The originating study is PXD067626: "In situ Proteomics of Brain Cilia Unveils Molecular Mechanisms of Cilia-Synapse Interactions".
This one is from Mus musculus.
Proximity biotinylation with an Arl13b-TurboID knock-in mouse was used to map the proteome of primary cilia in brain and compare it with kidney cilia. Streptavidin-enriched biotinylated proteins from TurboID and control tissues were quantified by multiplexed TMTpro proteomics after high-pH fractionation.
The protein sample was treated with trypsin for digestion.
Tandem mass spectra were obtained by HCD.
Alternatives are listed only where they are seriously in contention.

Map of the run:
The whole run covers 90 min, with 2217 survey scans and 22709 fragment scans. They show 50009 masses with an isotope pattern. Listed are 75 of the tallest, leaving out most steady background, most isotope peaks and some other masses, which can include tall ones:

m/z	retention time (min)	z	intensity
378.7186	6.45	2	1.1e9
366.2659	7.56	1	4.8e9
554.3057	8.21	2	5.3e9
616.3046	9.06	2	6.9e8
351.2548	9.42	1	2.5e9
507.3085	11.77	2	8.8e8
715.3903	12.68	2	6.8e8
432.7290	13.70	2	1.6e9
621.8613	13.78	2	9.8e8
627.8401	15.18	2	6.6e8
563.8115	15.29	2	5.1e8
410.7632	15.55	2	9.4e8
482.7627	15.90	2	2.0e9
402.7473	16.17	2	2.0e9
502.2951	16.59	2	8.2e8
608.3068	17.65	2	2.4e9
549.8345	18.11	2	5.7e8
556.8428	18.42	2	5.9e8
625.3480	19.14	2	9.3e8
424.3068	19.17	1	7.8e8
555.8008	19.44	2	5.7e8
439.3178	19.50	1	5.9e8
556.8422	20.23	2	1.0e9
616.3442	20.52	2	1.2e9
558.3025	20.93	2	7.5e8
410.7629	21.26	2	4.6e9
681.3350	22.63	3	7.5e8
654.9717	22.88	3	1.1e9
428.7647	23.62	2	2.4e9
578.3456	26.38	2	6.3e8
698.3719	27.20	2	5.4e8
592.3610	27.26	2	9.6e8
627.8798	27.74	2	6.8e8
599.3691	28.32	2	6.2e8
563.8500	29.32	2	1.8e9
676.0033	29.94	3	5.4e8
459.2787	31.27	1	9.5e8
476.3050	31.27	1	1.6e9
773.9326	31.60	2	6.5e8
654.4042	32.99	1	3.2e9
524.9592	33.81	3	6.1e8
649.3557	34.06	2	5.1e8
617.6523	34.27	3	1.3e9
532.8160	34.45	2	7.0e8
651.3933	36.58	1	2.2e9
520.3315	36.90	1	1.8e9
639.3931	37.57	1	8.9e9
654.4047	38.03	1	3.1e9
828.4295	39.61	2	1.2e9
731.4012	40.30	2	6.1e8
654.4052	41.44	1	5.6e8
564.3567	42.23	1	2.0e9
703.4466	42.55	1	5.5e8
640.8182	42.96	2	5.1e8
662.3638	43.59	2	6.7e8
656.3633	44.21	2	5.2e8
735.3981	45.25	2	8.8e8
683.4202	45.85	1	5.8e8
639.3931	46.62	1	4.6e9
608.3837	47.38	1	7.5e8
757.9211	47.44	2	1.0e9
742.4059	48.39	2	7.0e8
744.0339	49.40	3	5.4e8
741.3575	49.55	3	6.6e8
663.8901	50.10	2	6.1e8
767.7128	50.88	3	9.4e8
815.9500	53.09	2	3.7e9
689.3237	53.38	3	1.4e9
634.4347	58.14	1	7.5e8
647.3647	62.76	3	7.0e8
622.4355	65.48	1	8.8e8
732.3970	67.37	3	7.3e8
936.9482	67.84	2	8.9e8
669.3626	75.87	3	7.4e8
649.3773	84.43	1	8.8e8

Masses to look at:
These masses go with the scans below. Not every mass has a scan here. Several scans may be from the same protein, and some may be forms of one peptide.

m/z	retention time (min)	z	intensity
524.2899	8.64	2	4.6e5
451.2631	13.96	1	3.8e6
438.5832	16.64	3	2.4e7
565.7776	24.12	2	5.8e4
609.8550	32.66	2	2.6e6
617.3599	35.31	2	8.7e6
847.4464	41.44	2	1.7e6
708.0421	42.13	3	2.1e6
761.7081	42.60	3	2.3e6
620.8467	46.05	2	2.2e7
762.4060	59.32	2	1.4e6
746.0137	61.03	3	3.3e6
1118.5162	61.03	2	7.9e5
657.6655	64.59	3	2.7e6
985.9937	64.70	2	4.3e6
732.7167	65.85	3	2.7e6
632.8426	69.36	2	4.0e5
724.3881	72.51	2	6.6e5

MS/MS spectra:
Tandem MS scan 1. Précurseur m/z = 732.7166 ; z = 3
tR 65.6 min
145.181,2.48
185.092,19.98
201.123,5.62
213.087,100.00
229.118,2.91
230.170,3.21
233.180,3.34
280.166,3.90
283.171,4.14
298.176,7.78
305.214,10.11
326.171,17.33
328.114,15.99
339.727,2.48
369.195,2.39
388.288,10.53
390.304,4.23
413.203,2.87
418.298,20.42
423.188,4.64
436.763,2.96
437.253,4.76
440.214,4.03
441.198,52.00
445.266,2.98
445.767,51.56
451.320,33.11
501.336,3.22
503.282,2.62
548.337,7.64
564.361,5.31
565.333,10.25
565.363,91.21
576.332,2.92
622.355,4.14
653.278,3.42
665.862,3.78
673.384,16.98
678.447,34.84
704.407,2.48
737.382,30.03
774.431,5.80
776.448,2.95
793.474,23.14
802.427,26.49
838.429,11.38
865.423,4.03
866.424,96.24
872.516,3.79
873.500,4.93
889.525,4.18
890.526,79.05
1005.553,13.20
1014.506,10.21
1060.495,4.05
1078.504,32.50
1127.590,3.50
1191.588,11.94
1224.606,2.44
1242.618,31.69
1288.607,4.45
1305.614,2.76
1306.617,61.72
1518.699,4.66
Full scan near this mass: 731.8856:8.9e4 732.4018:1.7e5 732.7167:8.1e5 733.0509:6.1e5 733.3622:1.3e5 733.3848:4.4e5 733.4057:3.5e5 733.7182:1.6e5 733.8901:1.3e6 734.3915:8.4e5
Fragment annotation:
m/z 451.32: y1
m/z 565.36: y2
m/z 678.45: y3
m/z 339.73: y3²⁺
m/z 793.47: y4
m/z 890.53: y5
m/z 445.77: y5²⁺
m/z 1005.55: y6
m/z 503.28: y6²⁺
m/z 665.86: y9²⁺
m/z 418.30: b1
m/z 565.33: b2
m/z 622.36: b3
m/z 737.38: b4
m/z 866.42: b5
m/z 1078.50: b7
m/z 1191.59: b8
m/z 1306.62: b9
m/z 1518.70: b11
m/z 548.34: y2-NH3
m/z 776.45: y4-NH3
m/z 872.52: y5-H2O
m/z 873.50: y5-NH3
m/z 436.76: y5-H2O²⁺
m/z 437.25: y5-NH3²⁺
m/z 501.34: b2-CH4SO
m/z 673.38: b4-CH4SO
m/z 802.43: b5-CH4SO
m/z 1014.51: b7-CH4SO
m/z 1060.50: b7-H2O
m/z 1127.59: b8-CH4SO
m/z 1242.62: b9-CH4SO
m/z 1288.61: b9-H2O
m/z 390.30: a1
m/z 838.43: a5
m/z 185.09: internal PD-CO
m/z 201.12: internal DL-CO
m/z 213.09: internal PD
m/z 229.12: internal DL
m/z 326.17: internal PDL
m/z 328.11: internal DPD
m/z 440.21: internal PDIN
m/z 441.20: internal PDLD
m/z 653.28: internal PDLDPD
m/z 305.21: whole tag
Proposed sequence: [+304.2071]-LM[+15.9949]GDEPDLDPDINK[+304.2071]
Posterior probability: 0.99

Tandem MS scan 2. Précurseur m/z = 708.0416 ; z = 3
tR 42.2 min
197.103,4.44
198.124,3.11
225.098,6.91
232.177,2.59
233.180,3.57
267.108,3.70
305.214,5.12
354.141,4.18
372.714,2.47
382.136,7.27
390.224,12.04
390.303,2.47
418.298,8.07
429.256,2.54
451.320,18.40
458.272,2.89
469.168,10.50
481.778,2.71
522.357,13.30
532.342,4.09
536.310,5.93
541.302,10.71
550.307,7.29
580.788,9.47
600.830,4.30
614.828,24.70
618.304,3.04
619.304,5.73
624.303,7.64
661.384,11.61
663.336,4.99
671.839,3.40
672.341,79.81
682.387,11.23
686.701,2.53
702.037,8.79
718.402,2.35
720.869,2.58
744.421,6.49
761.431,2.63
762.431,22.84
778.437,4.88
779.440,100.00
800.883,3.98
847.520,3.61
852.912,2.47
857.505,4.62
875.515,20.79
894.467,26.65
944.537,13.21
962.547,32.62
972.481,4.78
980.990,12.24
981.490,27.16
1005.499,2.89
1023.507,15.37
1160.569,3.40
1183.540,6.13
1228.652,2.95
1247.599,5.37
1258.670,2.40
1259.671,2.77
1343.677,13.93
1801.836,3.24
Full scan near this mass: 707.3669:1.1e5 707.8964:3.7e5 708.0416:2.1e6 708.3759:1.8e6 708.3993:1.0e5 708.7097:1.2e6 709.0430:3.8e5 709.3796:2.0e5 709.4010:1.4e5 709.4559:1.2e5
Fragment annotation:
m/z 451.32: y1
m/z 522.36: y2
m/z 682.39: y3
m/z 779.44: y4
m/z 390.22: y4²⁺
m/z 894.47: y5
m/z 1023.51: y6
m/z 1160.57: y7
m/z 580.79: y7²⁺
m/z 1247.60: y8
m/z 624.30: y8²⁺
m/z 852.91: y12²⁺
m/z 418.30: b1
m/z 532.34: b2
m/z 661.38: b3
m/z 762.43: b4
m/z 875.52: b5
m/z 962.55: b6
m/z 550.31: b7²⁺
m/z 1228.65: b8
m/z 614.83: b8²⁺
m/z 1343.68: b9
m/z 672.34: b9²⁺
m/z 720.87: b10²⁺
m/z 800.88: b11²⁺
m/z 761.43: y4-H2O
m/z 1005.50: y6-H2O
m/z 671.84: y9-H2O²⁺
m/z 744.42: b4-H2O
m/z 857.51: b5-H2O
m/z 944.54: b6-H2O
m/z 541.30: b7-H2O²⁺
m/z 663.34: b9-H2O²⁺
m/z 390.30: a1
m/z 847.52: a5
m/z 702.04: precursor-H2O³⁺
m/z 197.10: internal SH-CO
m/z 225.10: internal SH
m/z 267.11: internal HE
m/z 354.14: internal SHE
m/z 382.14: internal HED
m/z 469.17: internal SHED
m/z 305.21: whole tag
Proposed sequence: [+304.2071]-INETISHEDPC[+57.0215]AK[+304.2071]
Posterior probability: 0.99

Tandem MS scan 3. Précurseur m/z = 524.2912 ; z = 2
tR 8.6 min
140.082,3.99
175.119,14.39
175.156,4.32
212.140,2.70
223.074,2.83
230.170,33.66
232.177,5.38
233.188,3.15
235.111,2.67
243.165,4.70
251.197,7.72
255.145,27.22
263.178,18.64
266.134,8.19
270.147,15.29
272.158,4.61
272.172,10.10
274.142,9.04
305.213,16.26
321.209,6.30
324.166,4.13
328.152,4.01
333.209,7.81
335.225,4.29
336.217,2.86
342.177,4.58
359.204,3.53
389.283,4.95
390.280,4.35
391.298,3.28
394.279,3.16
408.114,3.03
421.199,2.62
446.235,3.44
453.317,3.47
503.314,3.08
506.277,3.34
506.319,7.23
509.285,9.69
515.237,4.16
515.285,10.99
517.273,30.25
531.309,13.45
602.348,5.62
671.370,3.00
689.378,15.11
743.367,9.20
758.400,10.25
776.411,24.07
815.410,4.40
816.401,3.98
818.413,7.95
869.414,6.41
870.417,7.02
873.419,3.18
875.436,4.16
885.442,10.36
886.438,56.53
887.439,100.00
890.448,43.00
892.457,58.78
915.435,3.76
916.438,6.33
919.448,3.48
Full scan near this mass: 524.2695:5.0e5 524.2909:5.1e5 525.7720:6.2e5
Fragment annotation:
m/z 175.12: y1
m/z 272.17: y2
m/z 359.20: y3
m/z 446.24: y4
m/z 517.27: y5
m/z 531.31: b2
m/z 602.35: b3
m/z 689.38: b4
m/z 776.41: b5
m/z 255.15: y2-NH3
m/z 342.18: y3-NH3
m/z 671.37: b4-H2O
m/z 758.40: b5-H2O
m/z 503.31: a2
m/z 515.29: precursor-H2O²⁺
m/z 305.21: whole tag
Proposed sequence: [+304.2071]-PEASSPR
Posterior probability: 0.95

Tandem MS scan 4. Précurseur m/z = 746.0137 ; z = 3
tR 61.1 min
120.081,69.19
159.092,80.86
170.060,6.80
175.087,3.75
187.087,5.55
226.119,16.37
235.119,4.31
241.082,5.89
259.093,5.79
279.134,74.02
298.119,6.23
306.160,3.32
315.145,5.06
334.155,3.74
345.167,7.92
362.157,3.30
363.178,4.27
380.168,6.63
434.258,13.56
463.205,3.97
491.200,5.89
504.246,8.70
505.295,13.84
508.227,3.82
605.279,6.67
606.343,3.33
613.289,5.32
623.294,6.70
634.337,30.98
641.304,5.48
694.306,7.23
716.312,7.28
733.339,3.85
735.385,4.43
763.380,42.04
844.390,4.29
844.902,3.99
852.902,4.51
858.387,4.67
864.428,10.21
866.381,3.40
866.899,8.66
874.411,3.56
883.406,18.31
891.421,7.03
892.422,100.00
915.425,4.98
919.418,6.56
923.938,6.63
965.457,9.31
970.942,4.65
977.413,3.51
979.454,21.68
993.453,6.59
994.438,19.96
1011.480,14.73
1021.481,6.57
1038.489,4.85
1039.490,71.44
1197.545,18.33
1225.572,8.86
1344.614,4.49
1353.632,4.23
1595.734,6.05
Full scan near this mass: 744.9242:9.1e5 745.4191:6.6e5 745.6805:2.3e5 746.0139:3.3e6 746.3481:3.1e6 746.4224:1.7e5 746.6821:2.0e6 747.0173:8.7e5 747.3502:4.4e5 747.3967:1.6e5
Fragment annotation:
m/z 279.13: y2
m/z 504.25: y4
m/z 641.30: y5
m/z 883.41: y7
m/z 1197.55: y9
m/z 1344.61: y10
m/z 866.38: y13²⁺
m/z 434.26: b1
m/z 505.30: b2
m/z 634.34: b3
m/z 763.38: b4
m/z 892.42: b5
m/z 1039.49: b6
m/z 1225.57: b7
m/z 1353.63: b8
m/z 1595.73: b10
m/z 866.90: b11²⁺
m/z 915.43: b12²⁺
m/z 979.45: b13²⁺
m/z 994.44: y8-NH3
m/z 874.41: b5-H2O
m/z 1021.48: b6-H2O
m/z 858.39: b11-NH3²⁺
m/z 970.94: b13-NH3²⁺
m/z 606.34: a3
m/z 735.39: a4
m/z 864.43: a5
m/z 226.12: internal PQ
m/z 235.12: internal HP
m/z 241.08: internal EE-H2O
m/z 259.09: internal EE
m/z 306.16: internal FW-CO
m/z 315.15: internal WQ
m/z 334.16: internal FW
m/z 363.18: internal QHP
m/z 380.17: internal NQH
m/z 508.23: internal QNQH
m/z 120.08: imm F
m/z 159.09: imm W
Proposed sequence: [+304.2071]-EAEEEFWQNQHPQPY
Posterior probability: 0.99

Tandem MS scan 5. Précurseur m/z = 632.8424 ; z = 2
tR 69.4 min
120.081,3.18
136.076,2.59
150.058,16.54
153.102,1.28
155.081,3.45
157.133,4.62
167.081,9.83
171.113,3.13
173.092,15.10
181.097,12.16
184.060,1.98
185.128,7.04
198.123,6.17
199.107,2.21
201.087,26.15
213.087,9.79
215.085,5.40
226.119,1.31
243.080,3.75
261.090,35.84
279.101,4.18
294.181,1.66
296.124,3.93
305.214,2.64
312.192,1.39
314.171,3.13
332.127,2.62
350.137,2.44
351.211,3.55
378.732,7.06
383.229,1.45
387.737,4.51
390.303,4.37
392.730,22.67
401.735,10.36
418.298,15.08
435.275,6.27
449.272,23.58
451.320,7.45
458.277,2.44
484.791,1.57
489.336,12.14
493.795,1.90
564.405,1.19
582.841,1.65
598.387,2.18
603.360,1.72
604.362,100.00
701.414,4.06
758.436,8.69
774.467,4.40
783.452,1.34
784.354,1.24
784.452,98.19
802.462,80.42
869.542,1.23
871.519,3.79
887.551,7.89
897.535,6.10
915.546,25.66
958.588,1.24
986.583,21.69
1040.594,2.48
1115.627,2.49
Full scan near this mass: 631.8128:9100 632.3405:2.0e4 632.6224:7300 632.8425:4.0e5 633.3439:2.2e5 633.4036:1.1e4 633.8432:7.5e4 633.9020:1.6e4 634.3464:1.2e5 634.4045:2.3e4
Fragment annotation:
m/z 150.06: y1
m/z 279.10: y2
m/z 350.14: y3
m/z 418.30: b1
m/z 489.34: b2
m/z 604.36: b3
m/z 701.41: b4
m/z 802.46: b5
m/z 915.55: b6
m/z 986.58: b7
m/z 1115.63: b8
m/z 261.09: y2-H2O
m/z 332.13: y3-H2O
m/z 784.45: b5-H2O
m/z 897.54: b6-H2O
m/z 390.30: a1
m/z 774.47: a5
m/z 887.55: a6
m/z 958.59: a7
m/z 157.13: internal LA-CO
m/z 171.11: internal PT-CO
m/z 173.09: internal AE-CO
m/z 181.10: internal PT-H2O
m/z 185.13: internal LA
m/z 199.11: internal PT
m/z 201.09: internal AE
m/z 213.09: internal DP
m/z 294.18: internal PTL-H2O
m/z 312.19: internal PTL
m/z 314.17: internal LAE
m/z 383.23: internal PTLA
m/z 305.21: whole tag
Proposed sequence: [+304.2071]-IADPTLAEM
Posterior probability: 0.99

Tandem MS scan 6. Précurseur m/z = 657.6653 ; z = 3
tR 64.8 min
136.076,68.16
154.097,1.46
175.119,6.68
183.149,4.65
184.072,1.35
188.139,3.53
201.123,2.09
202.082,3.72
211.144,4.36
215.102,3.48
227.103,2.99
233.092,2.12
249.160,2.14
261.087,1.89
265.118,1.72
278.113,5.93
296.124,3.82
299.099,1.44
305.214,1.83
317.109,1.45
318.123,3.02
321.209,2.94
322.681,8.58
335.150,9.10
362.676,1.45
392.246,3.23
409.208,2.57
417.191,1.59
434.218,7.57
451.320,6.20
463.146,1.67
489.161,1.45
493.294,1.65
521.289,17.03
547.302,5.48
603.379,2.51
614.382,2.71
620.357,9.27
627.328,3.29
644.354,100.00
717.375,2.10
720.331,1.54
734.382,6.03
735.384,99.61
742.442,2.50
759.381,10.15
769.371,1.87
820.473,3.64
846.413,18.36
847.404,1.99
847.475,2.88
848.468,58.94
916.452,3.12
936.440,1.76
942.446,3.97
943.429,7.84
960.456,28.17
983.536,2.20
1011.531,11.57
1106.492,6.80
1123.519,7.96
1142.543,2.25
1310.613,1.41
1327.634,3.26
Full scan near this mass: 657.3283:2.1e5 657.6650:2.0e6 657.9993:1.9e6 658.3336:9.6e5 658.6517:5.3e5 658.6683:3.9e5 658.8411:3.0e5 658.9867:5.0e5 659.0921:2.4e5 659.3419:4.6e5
Fragment annotation:
m/z 175.12: y1
m/z 335.15: y2
m/z 434.22: y3
m/z 547.30: y4
m/z 644.35: y5
m/z 322.68: y5²⁺
m/z 759.38: y6
m/z 846.41: y7
m/z 960.46: y8
m/z 1123.52: y9
m/z 392.25: b1
m/z 521.29: b2
m/z 620.36: b3
m/z 735.38: b4
m/z 848.47: b5
m/z 1011.53: b6
m/z 1327.63: b9
m/z 318.12: y2-NH3
m/z 417.19: y3-NH3
m/z 627.33: y5-NH3
m/z 942.45: y8-H2O
m/z 943.43: y8-NH3
m/z 1106.49: y9-NH3
m/z 717.38: b4-H2O
m/z 1310.61: b9-NH3
m/z 493.29: a2
m/z 820.47: a5
m/z 983.54: a6
m/z 183.15: internal PL-CO
m/z 184.07: internal NS-H2O
m/z 202.08: internal NS
m/z 211.14: internal PL
m/z 215.10: internal VD
m/z 278.11: internal YN
m/z 299.10: internal NSD-H2O
m/z 317.11: internal NSD
m/z 136.08: imm Y
m/z 305.21: whole tag
Proposed sequence: [+304.2071]-SEVDLYNSDPLVC[+57.0215]R
Posterior probability: 0.99

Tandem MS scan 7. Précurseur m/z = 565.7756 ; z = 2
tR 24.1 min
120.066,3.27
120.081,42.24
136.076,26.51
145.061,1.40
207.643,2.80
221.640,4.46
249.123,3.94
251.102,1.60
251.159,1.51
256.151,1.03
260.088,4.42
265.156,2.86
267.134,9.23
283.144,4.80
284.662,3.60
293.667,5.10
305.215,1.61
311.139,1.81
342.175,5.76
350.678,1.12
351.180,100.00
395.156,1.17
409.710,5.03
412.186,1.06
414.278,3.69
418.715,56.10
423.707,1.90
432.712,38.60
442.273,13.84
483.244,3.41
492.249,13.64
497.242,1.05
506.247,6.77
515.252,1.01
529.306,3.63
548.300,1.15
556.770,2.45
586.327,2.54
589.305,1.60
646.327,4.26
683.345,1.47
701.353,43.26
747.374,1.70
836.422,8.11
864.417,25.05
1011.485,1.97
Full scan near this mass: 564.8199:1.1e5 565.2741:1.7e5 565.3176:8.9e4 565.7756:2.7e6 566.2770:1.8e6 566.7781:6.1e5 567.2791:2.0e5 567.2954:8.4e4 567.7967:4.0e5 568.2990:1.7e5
Fragment annotation:
m/z 120.07: y1
m/z 267.13: y2
m/z 442.27: b1
m/z 529.31: b2
m/z 586.33: b3
m/z 701.35: b4
m/z 351.18: b4²⁺
m/z 864.42: b5
m/z 432.71: b5²⁺
m/z 1011.49: b6
m/z 506.25: b6²⁺
m/z 249.12: y2-H2O
m/z 412.19: y3-H2O
m/z 683.35: b4-H2O
m/z 342.18: b4-H2O²⁺
m/z 423.71: b5-H2O²⁺
m/z 497.24: b6-H2O²⁺
m/z 414.28: a1
m/z 836.42: a5
m/z 556.77: precursor-H2O²⁺
m/z 145.06: internal SG
m/z 260.09: internal SGD
m/z 283.14: internal YF-CO
m/z 311.14: internal YF
m/z 120.08: imm F
m/z 136.08: imm Y
m/z 305.22: whole tag
Proposed sequence: [+304.2071]-HSGDYFT
Posterior probability: 0.99

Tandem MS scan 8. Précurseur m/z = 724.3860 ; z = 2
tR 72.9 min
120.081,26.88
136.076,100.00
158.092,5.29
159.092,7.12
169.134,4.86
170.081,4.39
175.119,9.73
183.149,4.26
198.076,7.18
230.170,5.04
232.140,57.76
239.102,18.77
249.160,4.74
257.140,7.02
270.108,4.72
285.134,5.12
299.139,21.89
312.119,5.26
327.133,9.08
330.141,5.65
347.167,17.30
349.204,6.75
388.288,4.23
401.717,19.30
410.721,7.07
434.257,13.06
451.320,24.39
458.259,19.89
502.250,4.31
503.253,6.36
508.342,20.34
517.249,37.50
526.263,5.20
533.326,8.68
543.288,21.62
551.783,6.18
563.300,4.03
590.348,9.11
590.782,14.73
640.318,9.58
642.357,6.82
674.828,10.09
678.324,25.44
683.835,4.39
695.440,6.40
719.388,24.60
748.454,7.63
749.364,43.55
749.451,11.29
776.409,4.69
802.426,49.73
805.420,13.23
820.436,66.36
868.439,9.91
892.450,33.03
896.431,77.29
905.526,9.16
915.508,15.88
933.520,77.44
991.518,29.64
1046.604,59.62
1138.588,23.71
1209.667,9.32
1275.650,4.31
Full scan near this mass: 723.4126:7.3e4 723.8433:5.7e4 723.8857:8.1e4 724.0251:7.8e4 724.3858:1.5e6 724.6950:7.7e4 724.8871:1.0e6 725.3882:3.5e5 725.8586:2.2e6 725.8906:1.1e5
Fragment annotation: no ion series assigned
Proposed sequence: no confident match

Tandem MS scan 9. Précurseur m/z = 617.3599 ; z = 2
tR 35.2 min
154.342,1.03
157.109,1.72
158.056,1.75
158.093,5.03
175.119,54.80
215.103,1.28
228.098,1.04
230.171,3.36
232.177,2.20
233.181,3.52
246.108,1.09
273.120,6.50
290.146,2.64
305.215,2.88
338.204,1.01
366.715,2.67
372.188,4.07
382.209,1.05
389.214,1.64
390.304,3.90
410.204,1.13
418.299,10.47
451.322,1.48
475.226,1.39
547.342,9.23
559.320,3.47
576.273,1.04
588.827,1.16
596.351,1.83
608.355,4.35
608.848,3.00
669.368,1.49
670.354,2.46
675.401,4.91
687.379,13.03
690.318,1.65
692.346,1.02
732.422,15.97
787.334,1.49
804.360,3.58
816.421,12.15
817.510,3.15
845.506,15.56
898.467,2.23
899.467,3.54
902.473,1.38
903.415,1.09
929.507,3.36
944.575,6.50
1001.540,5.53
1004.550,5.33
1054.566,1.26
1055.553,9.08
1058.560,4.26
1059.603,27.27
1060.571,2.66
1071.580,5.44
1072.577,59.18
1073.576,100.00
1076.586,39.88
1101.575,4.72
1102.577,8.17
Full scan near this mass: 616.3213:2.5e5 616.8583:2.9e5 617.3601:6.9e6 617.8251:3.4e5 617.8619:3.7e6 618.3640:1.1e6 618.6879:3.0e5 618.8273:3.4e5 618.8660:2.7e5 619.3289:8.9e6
Fragment annotation:
m/z 175.12: y1
m/z 290.15: y2
m/z 389.21: y3
m/z 559.32: y5
m/z 687.38: y6
m/z 816.42: y7
m/z 418.30: b1
m/z 547.34: b2
m/z 675.40: b3
m/z 732.42: b4
m/z 845.51: b5
m/z 944.58: b6
m/z 1059.60: b7
m/z 157.11: y1-H2O
m/z 158.09: y1-NH3
m/z 273.12: y2-NH3
m/z 372.19: y3-NH3
m/z 669.37: y6-H2O
m/z 670.35: y6-NH3
m/z 390.30: a1
m/z 817.51: a5
m/z 608.36: precursor-H2O²⁺
m/z 608.85: precursor-NH3²⁺
m/z 215.10: internal VD
m/z 305.22: whole tag
Proposed sequence: [+304.2071]-IEQGIVDR
Posterior probability: 0.99

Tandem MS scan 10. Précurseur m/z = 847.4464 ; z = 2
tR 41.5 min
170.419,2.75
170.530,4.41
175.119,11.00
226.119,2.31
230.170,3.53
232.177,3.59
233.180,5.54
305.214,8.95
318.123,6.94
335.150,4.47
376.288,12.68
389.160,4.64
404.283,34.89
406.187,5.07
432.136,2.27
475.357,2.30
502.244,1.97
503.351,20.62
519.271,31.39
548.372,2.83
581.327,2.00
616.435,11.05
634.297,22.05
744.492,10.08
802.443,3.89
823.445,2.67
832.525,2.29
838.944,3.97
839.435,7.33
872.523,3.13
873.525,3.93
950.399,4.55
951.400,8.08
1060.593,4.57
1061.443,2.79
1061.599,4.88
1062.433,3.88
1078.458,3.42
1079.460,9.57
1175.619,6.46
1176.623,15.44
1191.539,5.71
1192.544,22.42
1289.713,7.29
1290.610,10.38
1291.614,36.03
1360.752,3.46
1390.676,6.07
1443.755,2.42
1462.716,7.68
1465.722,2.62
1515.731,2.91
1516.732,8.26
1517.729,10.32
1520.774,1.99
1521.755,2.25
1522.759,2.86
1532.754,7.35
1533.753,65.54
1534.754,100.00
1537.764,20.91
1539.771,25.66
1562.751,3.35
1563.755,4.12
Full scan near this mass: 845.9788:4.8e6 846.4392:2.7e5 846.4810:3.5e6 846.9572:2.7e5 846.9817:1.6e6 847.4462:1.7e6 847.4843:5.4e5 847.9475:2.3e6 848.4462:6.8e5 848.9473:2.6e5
Fragment annotation:
m/z 175.12: y1
m/z 335.15: y2
m/z 406.19: y3
m/z 519.27: y4
m/z 634.30: y5
m/z 950.40: y8
m/z 1078.46: y9
m/z 1191.54: y10
m/z 1290.61: y11
m/z 404.28: b1
m/z 503.35: b2
m/z 616.44: b3
m/z 744.49: b4
m/z 1060.59: b7
m/z 1175.62: b8
m/z 318.12: y2-NH3
m/z 389.16: y3-NH3
m/z 502.24: y4-NH3
m/z 376.29: a1
m/z 475.36: a2
m/z 432.14: internal SNDD
m/z 305.21: whole tag
m/z 1061.60: b7 M+1
Proposed sequence: [+304.2071]-VVIQSNDDIAC[+57.0215]R
Posterior probability: 0.99

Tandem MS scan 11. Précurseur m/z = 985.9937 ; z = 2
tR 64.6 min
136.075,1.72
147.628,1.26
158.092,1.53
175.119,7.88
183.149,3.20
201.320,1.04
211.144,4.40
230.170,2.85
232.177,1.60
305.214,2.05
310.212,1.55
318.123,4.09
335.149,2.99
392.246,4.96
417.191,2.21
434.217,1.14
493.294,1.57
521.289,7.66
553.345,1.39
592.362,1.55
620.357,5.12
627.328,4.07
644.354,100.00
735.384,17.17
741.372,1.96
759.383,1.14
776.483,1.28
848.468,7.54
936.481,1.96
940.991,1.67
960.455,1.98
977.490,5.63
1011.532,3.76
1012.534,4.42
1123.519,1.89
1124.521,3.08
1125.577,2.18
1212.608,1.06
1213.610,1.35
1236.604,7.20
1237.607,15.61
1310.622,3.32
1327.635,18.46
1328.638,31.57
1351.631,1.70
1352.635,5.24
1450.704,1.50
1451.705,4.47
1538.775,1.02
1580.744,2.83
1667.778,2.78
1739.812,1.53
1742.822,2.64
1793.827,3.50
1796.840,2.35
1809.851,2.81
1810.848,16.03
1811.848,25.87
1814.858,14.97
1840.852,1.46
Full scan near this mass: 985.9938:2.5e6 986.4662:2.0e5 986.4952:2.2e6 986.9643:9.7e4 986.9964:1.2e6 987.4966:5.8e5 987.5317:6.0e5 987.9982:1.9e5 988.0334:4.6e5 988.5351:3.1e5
Same neutral mass as scan 6, at another charge and at about the same time. Shared peaks include scan 6's b9, y1, y2, y3, y5, y6, y8 and y9.
Fragment annotation:
m/z 175.12: y1
m/z 335.15: y2
m/z 434.22: y3
m/z 644.35: y5
m/z 759.38: y6
m/z 960.46: y8
m/z 1123.52: y9
m/z 1236.60: y10
m/z 1351.63: y11
m/z 1450.70: y12
m/z 392.25: b1
m/z 521.29: b2
m/z 620.36: b3
m/z 735.38: b4
m/z 848.47: b5
m/z 1011.53: b6
m/z 1125.58: b7
m/z 1212.61: b8
m/z 1327.64: b9
m/z 158.09: y1-NH3
m/z 318.12: y2-NH3
m/z 417.19: y3-NH3
m/z 627.33: y5-NH3
m/z 741.37: y6-H2O
m/z 493.29: a2
m/z 592.36: a3
m/z 183.15: internal PL-CO
m/z 211.14: internal PL
m/z 310.21: internal PLV
m/z 136.08: imm Y
m/z 305.21: whole tag
m/z 1012.53: b6 M+1
m/z 1213.61: b8 M+1
Proposed sequence: [+304.2071]-SEVDLYNSDPLVC[+57.0215]R
Posterior probability: 0.99

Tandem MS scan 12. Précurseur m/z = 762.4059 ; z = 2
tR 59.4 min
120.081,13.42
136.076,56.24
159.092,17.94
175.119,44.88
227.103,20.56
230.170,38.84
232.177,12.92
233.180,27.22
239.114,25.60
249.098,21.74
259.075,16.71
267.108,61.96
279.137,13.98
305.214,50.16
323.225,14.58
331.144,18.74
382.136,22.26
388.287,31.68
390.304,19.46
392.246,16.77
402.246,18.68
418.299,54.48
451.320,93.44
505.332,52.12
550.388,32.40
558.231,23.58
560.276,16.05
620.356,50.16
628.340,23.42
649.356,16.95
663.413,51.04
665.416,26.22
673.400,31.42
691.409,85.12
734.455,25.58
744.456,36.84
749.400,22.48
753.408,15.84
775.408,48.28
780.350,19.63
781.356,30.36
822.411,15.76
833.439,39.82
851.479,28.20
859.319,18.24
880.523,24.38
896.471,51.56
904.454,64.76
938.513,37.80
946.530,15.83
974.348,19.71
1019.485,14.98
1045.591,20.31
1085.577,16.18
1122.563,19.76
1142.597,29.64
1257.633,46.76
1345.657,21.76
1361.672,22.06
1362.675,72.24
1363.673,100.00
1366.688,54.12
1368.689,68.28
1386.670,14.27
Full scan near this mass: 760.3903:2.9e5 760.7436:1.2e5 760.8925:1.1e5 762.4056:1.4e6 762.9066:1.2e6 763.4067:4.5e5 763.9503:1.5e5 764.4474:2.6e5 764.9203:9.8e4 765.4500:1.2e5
Fragment annotation:
m/z 175.12: y1
m/z 402.25: y3
m/z 628.34: y5
m/z 775.41: y6
m/z 904.45: y7
m/z 1019.49: y8
m/z 392.25: b1
m/z 505.33: b2
m/z 620.36: b3
m/z 749.40: b4
m/z 896.47: b5
m/z 1122.56: b7
m/z 120.08: imm F
m/z 305.21: whole tag
Proposed sequence: [+304.2071]-SIDEFPEINR
Posterior probability: 0.99

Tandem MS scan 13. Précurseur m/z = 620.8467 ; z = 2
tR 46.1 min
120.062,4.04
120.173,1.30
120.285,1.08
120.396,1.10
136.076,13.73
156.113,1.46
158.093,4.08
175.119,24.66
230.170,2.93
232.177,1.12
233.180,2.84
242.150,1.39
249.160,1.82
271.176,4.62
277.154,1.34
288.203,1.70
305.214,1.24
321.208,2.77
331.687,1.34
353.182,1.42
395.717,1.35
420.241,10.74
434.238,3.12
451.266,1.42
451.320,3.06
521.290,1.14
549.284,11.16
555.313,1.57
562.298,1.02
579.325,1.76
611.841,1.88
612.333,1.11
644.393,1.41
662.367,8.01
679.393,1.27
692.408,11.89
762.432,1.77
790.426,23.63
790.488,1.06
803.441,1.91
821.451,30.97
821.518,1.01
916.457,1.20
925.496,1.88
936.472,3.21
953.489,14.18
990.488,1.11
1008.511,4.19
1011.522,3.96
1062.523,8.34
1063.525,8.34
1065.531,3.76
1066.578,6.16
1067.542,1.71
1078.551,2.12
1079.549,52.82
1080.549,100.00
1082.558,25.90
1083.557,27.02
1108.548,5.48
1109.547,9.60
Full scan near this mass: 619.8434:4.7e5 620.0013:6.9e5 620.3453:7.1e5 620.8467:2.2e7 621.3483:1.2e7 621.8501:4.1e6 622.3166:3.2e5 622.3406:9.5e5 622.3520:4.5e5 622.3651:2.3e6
Fragment annotation:
m/z 175.12: y1
m/z 288.20: y2
m/z 451.27: y3
m/z 579.33: y4
m/z 692.41: y5
m/z 821.45: y6
m/z 420.24: b1
m/z 549.28: b2
m/z 662.37: b3
m/z 790.43: b4
m/z 953.49: b5
m/z 1066.58: b6
m/z 158.09: y1-NH3
m/z 271.18: y2-NH3
m/z 434.24: y3-NH3
m/z 562.30: y4-NH3
m/z 803.44: y6-H2O
m/z 521.29: a2
m/z 762.43: a4
m/z 925.50: a5
m/z 611.84: precursor-H2O²⁺
m/z 612.33: precursor-NH3²⁺
m/z 136.08: imm Y
m/z 305.21: whole tag
Proposed sequence: [+304.2071]-DELQYLR
Posterior probability: 0.99

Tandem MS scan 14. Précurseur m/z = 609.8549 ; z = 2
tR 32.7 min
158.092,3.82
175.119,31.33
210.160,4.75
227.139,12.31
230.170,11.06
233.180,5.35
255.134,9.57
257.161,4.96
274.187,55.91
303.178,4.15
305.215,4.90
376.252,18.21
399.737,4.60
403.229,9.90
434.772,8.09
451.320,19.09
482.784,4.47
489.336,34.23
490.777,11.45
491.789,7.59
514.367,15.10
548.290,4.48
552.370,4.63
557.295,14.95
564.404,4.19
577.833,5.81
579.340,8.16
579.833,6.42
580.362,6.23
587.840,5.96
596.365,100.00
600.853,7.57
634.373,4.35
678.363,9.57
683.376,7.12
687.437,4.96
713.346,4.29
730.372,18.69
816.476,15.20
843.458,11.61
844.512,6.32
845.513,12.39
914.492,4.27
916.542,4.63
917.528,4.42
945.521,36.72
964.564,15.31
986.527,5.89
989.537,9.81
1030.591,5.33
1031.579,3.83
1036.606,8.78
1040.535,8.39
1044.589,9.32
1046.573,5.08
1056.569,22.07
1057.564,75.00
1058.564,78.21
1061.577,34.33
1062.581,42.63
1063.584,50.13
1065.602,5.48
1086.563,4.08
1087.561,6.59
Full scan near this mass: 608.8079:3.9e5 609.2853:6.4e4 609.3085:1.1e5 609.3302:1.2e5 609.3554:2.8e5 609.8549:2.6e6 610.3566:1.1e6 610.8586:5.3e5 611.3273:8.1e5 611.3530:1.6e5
Fragment annotation:
m/z 175.12: y1
m/z 274.19: y2
m/z 403.23: y3
m/z 730.37: y6
m/z 843.46: y7
m/z 376.25: b1
m/z 489.34: b2
m/z 687.44: b4
m/z 816.48: b5
m/z 945.52: b6
m/z 1044.59: b7
m/z 158.09: y1-NH3
m/z 257.16: y2-NH3
m/z 713.35: y6-NH3
m/z 917.53: a6
m/z 600.85: precursor-H2O²⁺
m/z 305.22: whole tag
Proposed sequence: [+304.2071]-ALPTEEVR
Posterior probability: 0.98

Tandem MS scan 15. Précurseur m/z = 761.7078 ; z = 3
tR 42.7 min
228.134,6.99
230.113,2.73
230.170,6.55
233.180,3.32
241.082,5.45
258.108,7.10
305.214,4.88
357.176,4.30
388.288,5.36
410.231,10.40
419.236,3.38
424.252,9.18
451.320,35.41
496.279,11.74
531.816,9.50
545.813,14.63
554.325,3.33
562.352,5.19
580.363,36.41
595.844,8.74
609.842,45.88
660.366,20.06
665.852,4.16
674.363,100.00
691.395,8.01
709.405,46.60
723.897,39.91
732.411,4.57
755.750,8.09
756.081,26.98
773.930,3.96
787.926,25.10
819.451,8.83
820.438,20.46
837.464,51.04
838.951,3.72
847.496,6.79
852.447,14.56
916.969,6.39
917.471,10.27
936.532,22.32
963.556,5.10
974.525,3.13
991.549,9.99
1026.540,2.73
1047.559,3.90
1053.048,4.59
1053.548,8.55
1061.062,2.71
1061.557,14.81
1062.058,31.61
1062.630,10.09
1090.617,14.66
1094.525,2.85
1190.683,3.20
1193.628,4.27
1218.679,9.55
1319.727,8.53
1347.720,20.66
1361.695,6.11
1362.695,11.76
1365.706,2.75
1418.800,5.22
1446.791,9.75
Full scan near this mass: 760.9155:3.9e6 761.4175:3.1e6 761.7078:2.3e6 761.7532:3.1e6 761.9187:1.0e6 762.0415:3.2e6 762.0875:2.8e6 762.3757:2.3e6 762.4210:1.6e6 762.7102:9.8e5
Fragment annotation:
m/z 451.32: y1
m/z 580.36: y2
m/z 847.50: b5
m/z 424.25: b5²⁺
m/z 562.35: y2-H2O
m/z 305.21: whole tag
Proposed sequence: [+304.2071]-RTSPTAYC[+57.0215]DC[+57.0215]WEK[+304.2071] selected as M+1
Posterior probability: 0.45

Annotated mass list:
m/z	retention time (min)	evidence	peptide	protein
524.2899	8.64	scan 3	[+304.2071]-PEASSPR	Mgll (or a close relative)
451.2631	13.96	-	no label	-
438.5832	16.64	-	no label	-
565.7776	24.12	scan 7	[+304.2071]-HSGDYFT	Usp9x
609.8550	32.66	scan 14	[+304.2071]-ALPTEEVR	Depdc5
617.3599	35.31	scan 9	[+304.2071]-IEQGIVDR	Lrrc8a
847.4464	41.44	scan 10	[+304.2071]-VVIQSNDDIAC[+57.0215]R	Usp9x
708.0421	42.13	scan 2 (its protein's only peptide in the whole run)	[+304.2071]-INETISHEDPC[+57.0215]AK[+304.2071]	Ranbp6 (rests on one peptide)
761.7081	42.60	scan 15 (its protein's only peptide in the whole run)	[+304.2071]-RTSPTAYC[+57.0215]DC[+57.0215]WEK[+304.2071] selected as M+1 (only a guess)	Ubr5, if the peptide is right (rests on one peptide)
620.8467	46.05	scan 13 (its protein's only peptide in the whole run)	[+304.2071]-DELQYLR	Snx14 (rests on one peptide)
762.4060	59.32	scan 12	[+304.2071]-SIDEFPEINR	Depdc5
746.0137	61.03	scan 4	[+304.2071]-EAEEEFWQNQHPQPY	Ndufb9
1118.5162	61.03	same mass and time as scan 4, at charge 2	[+304.2071]-EAEEEFWQNQHPQPY	Ndufb9
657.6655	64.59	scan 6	[+304.2071]-SEVDLYNSDPLVC[+57.0215]R	Mgll
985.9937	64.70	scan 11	[+304.2071]-SEVDLYNSDPLVC[+57.0215]R	Mgll
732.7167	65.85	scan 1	[+304.2071]-LM[+15.9949]GDEPDLDPDINK[+304.2071]	Usp9x
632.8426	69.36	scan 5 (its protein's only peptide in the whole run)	[+304.2071]-IADPTLAEM	Pdxdc1 (rests on one peptide)
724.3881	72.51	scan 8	no label	-

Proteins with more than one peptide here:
- Scans 1, 7 and 10: 3 peptides of Ubiquitin carboxyl-terminal hydrolase 9X (Usp9x, P70398). These scans cover residues 704-717, 777-788 and 1371-1377 of its 2559 residues.
- Scans 3, 6 and 11: 2 peptides of Monoglyceride lipase (Mgll, O35678). These scans cover residues 2-8 and 189-202 of its 303 residues. 1 of the peptides could also come from a close relative.
- Scans 12 and 14: 2 peptides of GATOR1 complex protein DEPDC5 (Depdc5, P61460). These scans cover residues 230-239 and 510-517 of its 1591 residues.